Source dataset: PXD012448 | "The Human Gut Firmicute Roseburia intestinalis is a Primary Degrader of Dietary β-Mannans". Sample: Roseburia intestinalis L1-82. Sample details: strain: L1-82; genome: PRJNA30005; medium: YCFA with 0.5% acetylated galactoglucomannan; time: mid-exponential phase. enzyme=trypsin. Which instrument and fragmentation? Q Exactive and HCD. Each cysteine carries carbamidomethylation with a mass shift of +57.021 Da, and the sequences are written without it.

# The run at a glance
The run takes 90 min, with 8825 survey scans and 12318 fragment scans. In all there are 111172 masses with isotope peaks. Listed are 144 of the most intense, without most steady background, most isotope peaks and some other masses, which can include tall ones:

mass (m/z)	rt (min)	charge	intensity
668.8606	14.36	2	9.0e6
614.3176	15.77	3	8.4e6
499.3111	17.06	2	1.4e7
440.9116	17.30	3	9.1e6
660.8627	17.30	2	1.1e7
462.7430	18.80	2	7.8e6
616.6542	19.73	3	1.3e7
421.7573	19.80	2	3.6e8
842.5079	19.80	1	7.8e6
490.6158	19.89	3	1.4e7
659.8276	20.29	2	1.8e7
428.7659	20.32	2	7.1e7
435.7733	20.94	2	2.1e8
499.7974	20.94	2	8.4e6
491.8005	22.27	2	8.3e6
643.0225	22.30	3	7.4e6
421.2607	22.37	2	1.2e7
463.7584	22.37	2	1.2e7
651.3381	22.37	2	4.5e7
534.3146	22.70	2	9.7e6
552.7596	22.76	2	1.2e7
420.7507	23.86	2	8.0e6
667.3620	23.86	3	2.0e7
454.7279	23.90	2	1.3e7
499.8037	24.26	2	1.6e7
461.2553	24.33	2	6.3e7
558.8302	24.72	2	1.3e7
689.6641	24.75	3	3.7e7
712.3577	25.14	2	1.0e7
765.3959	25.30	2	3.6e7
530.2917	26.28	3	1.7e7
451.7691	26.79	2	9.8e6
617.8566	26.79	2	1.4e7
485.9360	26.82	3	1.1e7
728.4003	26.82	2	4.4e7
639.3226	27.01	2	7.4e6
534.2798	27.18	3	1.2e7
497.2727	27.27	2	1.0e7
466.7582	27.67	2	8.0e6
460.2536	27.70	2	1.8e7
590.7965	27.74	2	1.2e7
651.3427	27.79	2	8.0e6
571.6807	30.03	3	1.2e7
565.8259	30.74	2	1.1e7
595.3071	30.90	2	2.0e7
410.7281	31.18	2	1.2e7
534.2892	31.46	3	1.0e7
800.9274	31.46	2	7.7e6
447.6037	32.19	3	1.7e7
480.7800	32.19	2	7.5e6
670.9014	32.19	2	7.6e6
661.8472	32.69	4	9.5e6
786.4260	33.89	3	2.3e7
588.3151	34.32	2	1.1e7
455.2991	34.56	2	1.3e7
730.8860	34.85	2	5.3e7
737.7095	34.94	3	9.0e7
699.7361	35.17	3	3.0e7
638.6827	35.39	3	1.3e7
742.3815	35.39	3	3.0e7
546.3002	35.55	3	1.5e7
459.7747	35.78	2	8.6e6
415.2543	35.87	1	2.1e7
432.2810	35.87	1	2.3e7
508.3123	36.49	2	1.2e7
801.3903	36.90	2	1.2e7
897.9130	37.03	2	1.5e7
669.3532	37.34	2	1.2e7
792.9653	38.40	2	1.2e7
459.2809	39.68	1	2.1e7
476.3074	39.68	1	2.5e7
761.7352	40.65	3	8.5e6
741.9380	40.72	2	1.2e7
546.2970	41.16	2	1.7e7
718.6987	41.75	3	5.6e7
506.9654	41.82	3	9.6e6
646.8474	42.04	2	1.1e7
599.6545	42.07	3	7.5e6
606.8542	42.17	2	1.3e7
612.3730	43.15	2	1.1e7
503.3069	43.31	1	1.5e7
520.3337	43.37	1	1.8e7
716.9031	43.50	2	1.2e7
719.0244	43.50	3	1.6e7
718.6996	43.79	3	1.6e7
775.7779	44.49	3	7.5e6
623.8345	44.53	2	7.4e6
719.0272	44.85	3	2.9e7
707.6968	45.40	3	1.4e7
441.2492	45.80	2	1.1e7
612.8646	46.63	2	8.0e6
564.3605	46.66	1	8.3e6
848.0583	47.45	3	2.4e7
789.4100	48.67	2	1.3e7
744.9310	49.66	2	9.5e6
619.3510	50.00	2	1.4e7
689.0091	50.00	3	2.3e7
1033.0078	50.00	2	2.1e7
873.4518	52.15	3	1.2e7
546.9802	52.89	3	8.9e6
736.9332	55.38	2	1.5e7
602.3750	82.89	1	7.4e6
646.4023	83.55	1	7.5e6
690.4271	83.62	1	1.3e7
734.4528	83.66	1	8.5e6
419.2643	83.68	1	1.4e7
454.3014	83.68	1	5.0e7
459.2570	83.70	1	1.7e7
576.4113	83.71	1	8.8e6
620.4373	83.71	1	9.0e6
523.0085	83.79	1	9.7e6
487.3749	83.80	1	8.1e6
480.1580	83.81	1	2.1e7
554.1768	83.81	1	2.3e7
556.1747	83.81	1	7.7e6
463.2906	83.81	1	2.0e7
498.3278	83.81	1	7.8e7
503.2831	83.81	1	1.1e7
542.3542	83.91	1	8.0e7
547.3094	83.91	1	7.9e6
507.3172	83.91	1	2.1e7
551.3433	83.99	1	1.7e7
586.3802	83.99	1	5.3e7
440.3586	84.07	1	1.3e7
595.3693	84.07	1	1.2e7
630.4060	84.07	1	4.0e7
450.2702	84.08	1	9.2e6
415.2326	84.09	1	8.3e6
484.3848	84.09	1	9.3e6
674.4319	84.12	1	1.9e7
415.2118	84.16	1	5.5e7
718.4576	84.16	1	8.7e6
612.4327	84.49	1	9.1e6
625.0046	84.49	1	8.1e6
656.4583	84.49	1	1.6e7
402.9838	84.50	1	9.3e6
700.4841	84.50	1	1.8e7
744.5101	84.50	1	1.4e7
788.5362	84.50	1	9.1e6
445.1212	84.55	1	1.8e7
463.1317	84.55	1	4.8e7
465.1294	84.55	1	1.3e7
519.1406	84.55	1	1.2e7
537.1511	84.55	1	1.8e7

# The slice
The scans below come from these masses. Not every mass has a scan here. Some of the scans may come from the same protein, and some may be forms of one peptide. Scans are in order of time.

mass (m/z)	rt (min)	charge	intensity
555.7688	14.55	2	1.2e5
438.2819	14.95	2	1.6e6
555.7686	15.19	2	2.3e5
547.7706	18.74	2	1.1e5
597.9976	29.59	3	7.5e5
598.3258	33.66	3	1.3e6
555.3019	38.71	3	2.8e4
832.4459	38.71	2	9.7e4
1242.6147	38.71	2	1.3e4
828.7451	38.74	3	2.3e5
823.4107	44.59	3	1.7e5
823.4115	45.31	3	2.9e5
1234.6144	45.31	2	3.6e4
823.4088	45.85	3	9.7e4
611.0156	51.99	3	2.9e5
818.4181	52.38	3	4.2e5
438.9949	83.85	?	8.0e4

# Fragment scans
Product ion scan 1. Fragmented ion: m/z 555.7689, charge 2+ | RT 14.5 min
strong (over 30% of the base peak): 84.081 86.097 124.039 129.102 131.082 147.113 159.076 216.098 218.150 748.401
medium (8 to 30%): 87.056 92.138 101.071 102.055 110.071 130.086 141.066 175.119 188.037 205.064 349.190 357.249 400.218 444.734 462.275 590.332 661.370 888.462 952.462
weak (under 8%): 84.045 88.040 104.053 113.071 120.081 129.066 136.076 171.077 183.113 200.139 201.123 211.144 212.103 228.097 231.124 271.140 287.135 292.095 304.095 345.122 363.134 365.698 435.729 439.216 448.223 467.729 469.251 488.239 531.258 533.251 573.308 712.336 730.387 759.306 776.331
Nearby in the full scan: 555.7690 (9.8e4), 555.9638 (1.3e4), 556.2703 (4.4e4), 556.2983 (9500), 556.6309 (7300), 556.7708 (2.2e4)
Candidate sequences:
1. SAGM(+15.99)SAQLMAK: 99%
Protein: Large ribosomal subunit protein uL2 (rplB, A0AAQ2UFK4)
Fragment assignments: immonium Q-NH3 84.045, immonium K-NH3 84.081, immonium L/I 86.097, immonium Q 101.071, immonium M 104.053, AG internal 129.066, y1-H2O 129.102, y1-NH3 130.086, a2 131.082, b2-H2O 141.066, y1 147.113, b2 159.076, y2-H2O 200.139, y2-NH3 201.123, GM(+15.99) internal 205.064, b3 216.098, y2 218.150, SAQ internal 287.135, GM(+15.99)S internal 292.095, b4-H2O 345.122, y3 349.190, b4 363.134, y7-H2O++ 365.698, SAQL internal 400.218, y8-H2O++ 439.216, y8++ 448.223, y4 462.275, y9-H2O++ 467.729, y5-NH3 573.308, y5 590.332, y6 661.370, y7-H2O 730.387, y7 748.401, y9-CH4SO 888.462, y9 952.462

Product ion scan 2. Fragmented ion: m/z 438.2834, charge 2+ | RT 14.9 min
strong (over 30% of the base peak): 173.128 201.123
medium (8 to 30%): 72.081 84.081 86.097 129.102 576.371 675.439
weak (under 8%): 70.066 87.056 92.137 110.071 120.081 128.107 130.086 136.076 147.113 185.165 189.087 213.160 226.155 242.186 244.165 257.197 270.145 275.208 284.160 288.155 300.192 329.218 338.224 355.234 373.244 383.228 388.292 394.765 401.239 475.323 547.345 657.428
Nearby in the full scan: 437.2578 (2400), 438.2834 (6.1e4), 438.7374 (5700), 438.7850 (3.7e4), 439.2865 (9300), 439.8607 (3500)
Candidate sequences:
1. SLVTSLKK: 99%
Protein: Large ribosomal subunit protein uL2 (rplB, A0AAQ2UFK4)
Fragment assignments: immonium V 72.081, immonium K-NH3 84.081, immonium L/I 86.097, y1-H2O 129.102, y1-NH3 130.086, y1 147.113, a2 173.128, LV-CO internal 185.165, TS internal 189.087, b2 201.123, LV internal 213.160, LK internal 242.186, y2-H2O 257.197, VTS-H2O internal 270.145, y2 275.208, VTS internal 288.155, b3 300.192, y6-H2O++ 329.218, y6++ 338.224, a4 373.244, b4-H2O 383.228, y3 388.292, y7++ 394.765, b4 401.239, y4 475.323, y5 576.371, y6-H2O 657.428, y6 675.439

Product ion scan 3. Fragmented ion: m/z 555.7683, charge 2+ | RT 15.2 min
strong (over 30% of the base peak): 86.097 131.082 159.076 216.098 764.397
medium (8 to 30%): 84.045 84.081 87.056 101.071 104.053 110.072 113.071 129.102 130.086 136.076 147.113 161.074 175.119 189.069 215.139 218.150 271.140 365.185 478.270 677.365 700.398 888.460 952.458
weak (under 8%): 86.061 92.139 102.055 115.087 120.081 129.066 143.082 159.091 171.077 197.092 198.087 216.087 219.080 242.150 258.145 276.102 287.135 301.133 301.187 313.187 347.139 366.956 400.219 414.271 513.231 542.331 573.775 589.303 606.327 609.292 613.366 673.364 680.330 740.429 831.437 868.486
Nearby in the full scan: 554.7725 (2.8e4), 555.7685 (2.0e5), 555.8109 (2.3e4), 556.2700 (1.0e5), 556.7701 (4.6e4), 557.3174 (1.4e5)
The same precursor as scan 1. A modification may sit on another residue here, which would move the fragments between the two sites. The peaks in common include scan 1's b2, b3, y1, y2 and y9.
Candidate sequences:
1. SAGMSAQLM(+15.99)AK: 99%
Protein: Large ribosomal subunit protein uL2 (rplB, A0AAQ2UFK4)
Fragment assignments: immonium Q-NH3 84.045, immonium K-NH3 84.081, immonium L/I 86.097, immonium Q 101.071, immonium M 104.053, AG internal 129.066, y1-H2O 129.102, y1-NH3 130.086, a2 131.082, y1 147.113, b2 159.076, GM-CO internal 161.074, GM internal 189.069, b3-H2O 198.087, b3 216.098, y2 218.150, MS internal 219.080, QL internal 242.150, GMS internal 276.102, SAQ internal 287.135, y3-CH4SO 301.187, AQL internal 313.187, b4 347.139, y3 365.185, SAQL internal 400.219, y4-CH4SO 414.271, y4 478.270, y5-CH4SO 542.331, y5-NH3 589.303, y5 606.327, y6-CH4SO 613.366, y6 677.365, y7-CH4SO 700.398, y7 764.397, y8-CH4SO 831.437, y9-CH4SO 888.460, y9 952.458

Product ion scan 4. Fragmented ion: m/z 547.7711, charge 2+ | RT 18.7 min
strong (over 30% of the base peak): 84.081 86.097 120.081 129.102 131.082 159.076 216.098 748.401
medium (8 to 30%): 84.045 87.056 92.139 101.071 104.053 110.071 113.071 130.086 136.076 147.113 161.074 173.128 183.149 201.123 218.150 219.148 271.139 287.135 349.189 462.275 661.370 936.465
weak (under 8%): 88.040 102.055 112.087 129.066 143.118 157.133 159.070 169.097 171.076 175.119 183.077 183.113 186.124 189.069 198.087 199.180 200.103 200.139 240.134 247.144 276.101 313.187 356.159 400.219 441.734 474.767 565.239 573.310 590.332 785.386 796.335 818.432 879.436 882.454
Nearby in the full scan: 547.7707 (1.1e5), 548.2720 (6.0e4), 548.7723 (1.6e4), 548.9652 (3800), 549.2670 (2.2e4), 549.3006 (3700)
Against scan 3, the neutral mass is about 15.99 Da lighter. Shared peaks include scan 3's b2, b3, y1 and y2. Shifted by that mass: that scan's y3 to 349.189, y4 to 462.275, y5 to 590.332, y6 to 661.370, y7 to 748.401.
Candidate sequences:
1. SAGMSAQLMAK: 99%
Protein: Large ribosomal subunit protein uL2 (rplB, A0AAQ2UFK4)
Fragment assignments: immonium Q-NH3 84.045, immonium K-NH3 84.081, immonium L/I 86.097, immonium Q 101.071, immonium M 104.053, AG internal 129.066, y1-H2O 129.102, y1-NH3 130.086, a2 131.082, y1 147.113, b2 159.076, GM-CO internal 161.074, GM internal 189.069, b3-H2O 198.087, AQ internal 200.103, y2-H2O 200.139, y2-NH3 201.123, b3 216.098, y2 218.150, GMS internal 276.101, SAQ internal 287.135, AQL internal 313.187, y3 349.189, SAQL internal 400.219, y4 462.275, y5-NH3 573.310, y5 590.332, y6 661.370, y7 748.401, y8 879.436, y9 936.465

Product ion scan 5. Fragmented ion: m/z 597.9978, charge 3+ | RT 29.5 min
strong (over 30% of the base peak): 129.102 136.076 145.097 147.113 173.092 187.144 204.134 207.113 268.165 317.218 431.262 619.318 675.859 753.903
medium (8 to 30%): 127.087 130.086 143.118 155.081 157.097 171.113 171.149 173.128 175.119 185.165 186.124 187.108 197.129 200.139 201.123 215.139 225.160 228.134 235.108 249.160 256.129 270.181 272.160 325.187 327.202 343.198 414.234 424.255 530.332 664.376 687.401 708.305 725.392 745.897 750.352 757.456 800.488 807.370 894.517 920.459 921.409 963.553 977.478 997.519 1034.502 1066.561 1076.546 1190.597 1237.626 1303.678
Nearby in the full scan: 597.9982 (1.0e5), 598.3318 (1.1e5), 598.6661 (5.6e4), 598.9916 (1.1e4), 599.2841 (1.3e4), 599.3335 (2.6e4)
Candidate sequences:
1. ATIGVIGNGDHNLVNIGK: 99%
Protein: Large ribosomal subunit protein uL2 (rplB, A0AAQ2UFK4)
Fragment assignments: y1-H2O 129.102, y1-NH3 130.086, IG-CO internal 143.118, a2 145.097, y1 147.113, b2-H2O 155.081, GV internal 157.097, IG internal 171.113, b2 173.092, y2-H2O 186.124, y2-NH3 187.108, TI-CO internal 187.144, TI-H2O internal 197.129, NL-CO internal 200.139, y2 204.134, TI internal 215.139, NL internal 228.134, b3-H2O 268.165, IGV internal 270.181, TIG internal 272.160, y3 317.218, b4-H2O 325.187, NLV internal 327.202, b4 343.198, y4-NH3 414.234, b5-H2O 424.255, y4 431.262, y5 530.332, y12++ 619.318, y13++ 675.859, y14++ 725.392, y15++ 753.903, y7 757.456, y8 894.517, y10 1066.561, y12 1237.626

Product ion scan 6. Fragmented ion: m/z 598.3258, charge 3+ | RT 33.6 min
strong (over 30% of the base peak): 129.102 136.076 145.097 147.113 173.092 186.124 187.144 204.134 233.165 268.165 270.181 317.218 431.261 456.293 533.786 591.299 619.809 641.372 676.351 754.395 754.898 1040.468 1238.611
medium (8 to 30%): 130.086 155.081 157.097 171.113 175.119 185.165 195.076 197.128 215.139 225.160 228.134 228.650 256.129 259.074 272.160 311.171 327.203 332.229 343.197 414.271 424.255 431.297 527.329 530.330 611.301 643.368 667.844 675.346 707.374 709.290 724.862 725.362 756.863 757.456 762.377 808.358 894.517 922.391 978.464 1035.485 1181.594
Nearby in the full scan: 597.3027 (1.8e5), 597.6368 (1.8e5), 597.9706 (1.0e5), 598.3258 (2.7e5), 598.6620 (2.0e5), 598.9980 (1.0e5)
Relative to scan 5, the neutral mass is about 0.98 Da heavier. The peaks in common include that scan's b4, y1, y2, y3, y4, y5, y7 and y8. Shifted by that mass, divided by the ion's charge: scan 5's y12 to 1238.611, y12++ to 619.809, y13++ to 676.351, y15++ to 754.395.
Candidate sequences:
1. ATIGVIGN(+0.98)GDHNLVNIGK: 99%
Protein: Large ribosomal subunit protein uL2 (rplB, A0AAQ2UFK4)
Fragment assignments: y1-H2O 129.102, y1-NH3 130.086, a2 145.097, y1 147.113, b2-H2O 155.081, GV internal 157.097, IG internal 171.113, b2 173.092, y2-H2O 186.124, TI-CO internal 187.144, TI-H2O internal 197.128, y2 204.134, TI internal 215.139, NL internal 228.134, b3-H2O 268.165, IGV internal 270.181, TIG internal 272.160, y3 317.218, NLV internal 327.203, b4 343.197, b5-H2O 424.255, y4 431.261, y5 530.330, y10++ 533.786, y11++ 591.299, y12-NH3++ 611.301, y12++ 619.809, y13-NH3++ 667.844, y13++ 676.351, y15++ 754.395, y15++ isotope 754.898, y7 757.456, y8 894.517, y11 1181.594, y12 1238.611

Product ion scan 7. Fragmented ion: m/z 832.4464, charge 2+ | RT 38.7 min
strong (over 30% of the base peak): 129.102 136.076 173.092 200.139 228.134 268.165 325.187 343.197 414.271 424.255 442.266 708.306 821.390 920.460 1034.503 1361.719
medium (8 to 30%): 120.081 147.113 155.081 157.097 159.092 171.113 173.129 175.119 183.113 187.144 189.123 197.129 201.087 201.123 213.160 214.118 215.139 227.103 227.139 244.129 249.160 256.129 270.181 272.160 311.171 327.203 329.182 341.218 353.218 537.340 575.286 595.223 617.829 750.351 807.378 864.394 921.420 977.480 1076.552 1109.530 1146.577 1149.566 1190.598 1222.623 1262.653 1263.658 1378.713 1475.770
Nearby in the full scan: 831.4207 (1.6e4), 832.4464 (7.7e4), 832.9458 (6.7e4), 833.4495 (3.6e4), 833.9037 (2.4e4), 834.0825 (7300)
Against scan 5, this peptide measures about 128.09 Da lighter. Shared peaks include scan 5's b2 and b4. Moved by the same mass: that scan's y3 to 189.123 (y2 here), y12 to 1109.530 (y11 here).
Candidate sequences:
1. ATIGVIGNGDHNLVNIG: 99%
Protein: Large ribosomal subunit protein uL2 (rplB, A0AAQ2UFK4)
Fragment assignments: b2-H2O 155.081, y2-H2O 171.113, b2 173.092, y2 189.123, b3-H2O 268.165, IGV internal 270.181, TIG internal 272.160, b4-H2O 325.187, NLV internal 327.203, b4 343.197, a5 414.271, b5-H2O 424.255, b5 442.266, b6-H2O 537.340, b12++ 575.286, y9-H2O 920.460, y10-H2O 1034.503, y11 1109.530, b12 1149.566, y12 1222.623, b13 1262.653, b13 isotope 1263.658, b14 1361.719, y14 1378.713, b15 1475.770

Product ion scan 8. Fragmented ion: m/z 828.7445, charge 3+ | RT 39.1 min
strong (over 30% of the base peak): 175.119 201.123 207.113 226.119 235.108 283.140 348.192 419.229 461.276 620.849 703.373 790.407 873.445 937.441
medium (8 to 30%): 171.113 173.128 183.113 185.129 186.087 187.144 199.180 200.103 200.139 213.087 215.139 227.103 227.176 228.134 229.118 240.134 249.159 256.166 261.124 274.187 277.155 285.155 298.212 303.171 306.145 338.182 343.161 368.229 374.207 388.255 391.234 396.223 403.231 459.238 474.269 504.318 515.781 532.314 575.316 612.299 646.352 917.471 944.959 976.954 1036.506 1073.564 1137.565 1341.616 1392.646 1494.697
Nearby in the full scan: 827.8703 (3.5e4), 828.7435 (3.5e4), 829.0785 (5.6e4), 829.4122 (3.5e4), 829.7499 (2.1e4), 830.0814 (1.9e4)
Candidate sequences:
1. AYILAPQGLTDGM(+15.99)TVM(+15.99)SGATAEVR: 99%
Protein: Large ribosomal subunit protein uL2 (rplB, A0AAQ2UFK4)
Fragment assignments: GL internal 171.113, TV-CO internal 173.128, y1 175.119, TV-H2O internal 183.113, LA internal 185.129, QG internal 186.087, LT-CO internal 187.144, IL-CO internal 199.180, TV internal 201.123, a2 207.113, LT internal 215.139, PQ internal 226.119, IL internal 227.176, EV internal 229.118, b2 235.108, YI-CO internal 249.159, y2 274.187, YI internal 277.155, PQG internal 283.140, ILA internal 298.212, b3 348.192, PQGL internal 396.223, y3 403.231, b4 461.276, y4 474.269, a5 504.318, b5 532.314, y5 575.316, PQGLTD internal 612.299, y6 646.352, y7 703.373, y8 790.407, y9-CH4SO 873.445, y9 937.441, y19-CH4SO++ 944.959, y19++ 976.954, y10 1036.506, y11-CH4SO 1073.564, y11 1137.565, y13 1341.616, y14-CH4SO 1392.646

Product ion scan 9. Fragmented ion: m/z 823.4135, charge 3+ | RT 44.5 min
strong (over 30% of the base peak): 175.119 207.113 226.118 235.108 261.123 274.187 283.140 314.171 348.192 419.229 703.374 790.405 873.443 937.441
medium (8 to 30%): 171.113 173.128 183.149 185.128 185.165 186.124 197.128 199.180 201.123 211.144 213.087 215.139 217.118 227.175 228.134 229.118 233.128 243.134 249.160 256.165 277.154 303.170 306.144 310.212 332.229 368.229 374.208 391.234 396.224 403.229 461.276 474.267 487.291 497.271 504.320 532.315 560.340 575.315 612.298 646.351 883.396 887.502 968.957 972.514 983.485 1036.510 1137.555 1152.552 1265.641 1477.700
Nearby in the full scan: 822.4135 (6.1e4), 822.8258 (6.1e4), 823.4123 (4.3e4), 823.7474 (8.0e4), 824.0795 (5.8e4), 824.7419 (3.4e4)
Relative to scan 8, the neutral mass is about 15.99 Da lighter. Recurring here: scan 8's y4, y5, y6, y7, y8, y9, y10 and y11. Shifted by that mass, divided by the ion's charge: scan 8's y19++ to 968.957.
Candidate sequences:
1. AYILAPQGLTDGMTVM(+15.99)SGATAEVR: 99%
Protein: Large ribosomal subunit protein uL2 (rplB, A0AAQ2UFK4)
Fragment assignments: GL internal 171.113, TV-CO internal 173.128, y1 175.119, LA internal 185.128, LT-H2O internal 197.128, IL-CO internal 199.180, TV internal 201.123, a2 207.113, LT internal 215.139, PQ internal 226.118, IL internal 227.175, EV internal 229.118, b2 235.108, YI-CO internal 249.160, y2 274.187, YI internal 277.154, PQG internal 283.140, b3 348.192, PQGL internal 396.224, y3 403.229, b4 461.276, y4 474.267, PQGLT internal 497.271, a5 504.320, b5 532.315, y5 575.315, PQGLTD internal 612.298, y6 646.351, y7 703.374, y8 790.405, y9-CH4SO 873.443, y9 937.441, y19++ 968.957, y10-CH4SO 972.514, y10 1036.510, y11 1137.555, y15-CH4SO 1477.700

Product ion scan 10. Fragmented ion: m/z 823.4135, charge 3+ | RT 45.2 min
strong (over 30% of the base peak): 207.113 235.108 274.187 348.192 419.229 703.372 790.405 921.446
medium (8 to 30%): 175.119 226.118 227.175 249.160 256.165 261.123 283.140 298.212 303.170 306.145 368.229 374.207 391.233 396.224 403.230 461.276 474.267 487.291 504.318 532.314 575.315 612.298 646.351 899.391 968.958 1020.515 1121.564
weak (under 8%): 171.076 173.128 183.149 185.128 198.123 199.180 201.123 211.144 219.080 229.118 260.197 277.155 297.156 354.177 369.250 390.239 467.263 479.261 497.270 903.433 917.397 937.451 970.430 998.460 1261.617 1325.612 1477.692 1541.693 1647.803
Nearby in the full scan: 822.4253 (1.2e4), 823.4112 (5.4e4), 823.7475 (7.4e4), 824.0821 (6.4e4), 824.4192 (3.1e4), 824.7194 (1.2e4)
Same precursor as scan 9. A modification may sit on another residue here, which would move the fragments between the two sites. Recurring here: that scan's y2, y3, y4, y5, y6, y7, y8 and y19++.
Candidate sequences:
1. AYILAPQGLTDGM(+15.99)TVMSGATAEVR: 99%
Protein: Large ribosomal subunit protein uL2 (rplB, A0AAQ2UFK4)
Fragment assignments: TV-CO internal 173.128, y1 175.119, LA internal 185.128, PQ-CO internal 198.123, IL-CO internal 199.180, TV internal 201.123, a2 207.113, MS internal 219.080, PQ internal 226.118, IL internal 227.175, EV internal 229.118, b2 235.108, YI-CO internal 249.160, y2 274.187, YI internal 277.155, PQG internal 283.140, APQ internal 297.156, ILA internal 298.212, b3 348.192, APQG internal 354.177, YIL internal 390.239, PQGL internal 396.224, y3 403.230, b4 461.276, y4 474.267, PQGLT internal 497.270, a5 504.318, b5 532.314, y5 575.315, PQGLTD internal 612.298, y6 646.351, y7 703.372, y8 790.405, y9-H2O 903.433, y9 921.446, y19++ 968.958, y10 1020.515, y11 1121.564, y13-CH4SO 1261.617, y13 1325.612, y15-CH4SO 1477.692, y15 1541.693, y17-CH4SO 1647.803

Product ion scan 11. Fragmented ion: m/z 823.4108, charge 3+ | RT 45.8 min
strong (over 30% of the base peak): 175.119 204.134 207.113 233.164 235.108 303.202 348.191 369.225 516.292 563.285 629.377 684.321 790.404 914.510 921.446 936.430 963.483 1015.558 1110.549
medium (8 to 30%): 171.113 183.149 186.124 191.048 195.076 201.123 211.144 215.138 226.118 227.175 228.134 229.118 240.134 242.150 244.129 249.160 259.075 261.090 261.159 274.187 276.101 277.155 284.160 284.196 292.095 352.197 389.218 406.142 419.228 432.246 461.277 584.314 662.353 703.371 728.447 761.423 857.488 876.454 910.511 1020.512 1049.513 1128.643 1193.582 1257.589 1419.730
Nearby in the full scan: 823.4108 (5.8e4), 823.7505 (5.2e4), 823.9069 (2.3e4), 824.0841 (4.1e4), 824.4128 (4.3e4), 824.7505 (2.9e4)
The same precursor as scan 9. A modification may sit on another residue here, which would move the fragments between the two sites. Shared peaks include that scan's b2, b3, b4, y1, y2, y7 and y8.
Candidate sequences:
1. AYILAPQGLTDGM(+15.99)TVMSGATAEVR: 90%
Protein: Large ribosomal subunit protein uL2 (rplB, A0AAQ2UFK4)
Fragment assignments: y1 175.119, a2 207.113, ATA-H2O internal 226.118, b2 235.108, ATA internal 244.129, y2 274.187, MSG internal 276.101, b3 348.191, b4 461.277, y7 703.371, y8 790.404, b9-NH3 910.511, y9 921.446, y10 1020.512

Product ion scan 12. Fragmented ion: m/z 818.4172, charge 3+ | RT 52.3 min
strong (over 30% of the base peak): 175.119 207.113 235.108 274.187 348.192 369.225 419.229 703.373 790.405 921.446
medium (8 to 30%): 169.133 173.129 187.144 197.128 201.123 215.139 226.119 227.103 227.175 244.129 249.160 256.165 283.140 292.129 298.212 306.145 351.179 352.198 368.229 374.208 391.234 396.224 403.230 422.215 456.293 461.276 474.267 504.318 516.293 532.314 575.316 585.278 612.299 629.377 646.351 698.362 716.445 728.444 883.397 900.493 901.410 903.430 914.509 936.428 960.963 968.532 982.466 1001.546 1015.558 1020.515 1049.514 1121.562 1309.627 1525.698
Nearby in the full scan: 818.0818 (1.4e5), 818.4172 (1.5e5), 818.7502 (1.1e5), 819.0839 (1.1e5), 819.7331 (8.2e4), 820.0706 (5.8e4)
Candidate sequences:
1. AYILAPQGLTDGMTVMSGATAEVR isolated at M+1: 99%
Protein: Large ribosomal subunit protein uL2 (rplB, A0AAQ2UFK4)
Fragment assignments: TV-CO internal 173.129, y1 175.119, LT-CO internal 187.144, LT-H2O internal 197.128, TV internal 201.123, a2 207.113, LT internal 215.139, PQ internal 226.119, IL internal 227.175, b2 235.108, ATA internal 244.129, y2 274.187, PQG internal 283.140, ILA internal 298.212, b3 348.192, PQGL internal 396.224, y3 403.230, b4 461.276, y4 474.267, a5 504.318, b5 532.314, y5 575.316, PQGLTD internal 612.299, y6 646.351, y7 703.373, y8 790.405, y9-H2O 903.430, y9 921.446, y19++ 960.963, y10 1020.515, y11 1121.562, y13 1309.627, y15 1525.698

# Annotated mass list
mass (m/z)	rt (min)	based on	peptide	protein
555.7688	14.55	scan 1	SAGM(+15.99)SAQLMAK	rplB
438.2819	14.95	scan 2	SLVTSLKK	rplB
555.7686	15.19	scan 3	SAGMSAQLM(+15.99)AK	rplB
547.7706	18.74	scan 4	SAGMSAQLMAK	rplB
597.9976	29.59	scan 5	ATIGVIGNGDHNLVNIGK	rplB
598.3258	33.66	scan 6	ATIGVIGN(+0.98)GDHNLVNIGK	rplB
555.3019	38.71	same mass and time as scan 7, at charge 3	ATIGVIGNGDHNLVNIG	rplB
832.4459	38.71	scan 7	ATIGVIGNGDHNLVNIG	rplB
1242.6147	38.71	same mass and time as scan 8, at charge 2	AYILAPQGLTDGM(+15.99)TVM(+15.99)SGATAEVR	rplB
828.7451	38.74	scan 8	AYILAPQGLTDGM(+15.99)TVM(+15.99)SGATAEVR	rplB
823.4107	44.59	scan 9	AYILAPQGLTDGMTVM(+15.99)SGATAEVR	rplB
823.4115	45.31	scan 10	AYILAPQGLTDGM(+15.99)TVMSGATAEVR	rplB
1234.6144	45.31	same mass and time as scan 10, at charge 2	AYILAPQGLTDGM(+15.99)TVMSGATAEVR	rplB
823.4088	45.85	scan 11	AYILAPQGLTDGM(+15.99)TVMSGATAEVR	rplB
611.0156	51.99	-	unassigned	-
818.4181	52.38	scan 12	AYILAPQGLTDGMTVMSGATAEVR isolated at M+1	rplB
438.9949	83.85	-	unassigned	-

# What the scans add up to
- Scans 1, 2, 3, 4, 5, 6, 7, 8, 9, 10, 11 and 12: 5 peptides of Large ribosomal subunit protein uL2 (rplB, A0AAQ2UFK4). These scans cover residues 32-39, 103-126, 158-168 and 191-208 of its 281 residues.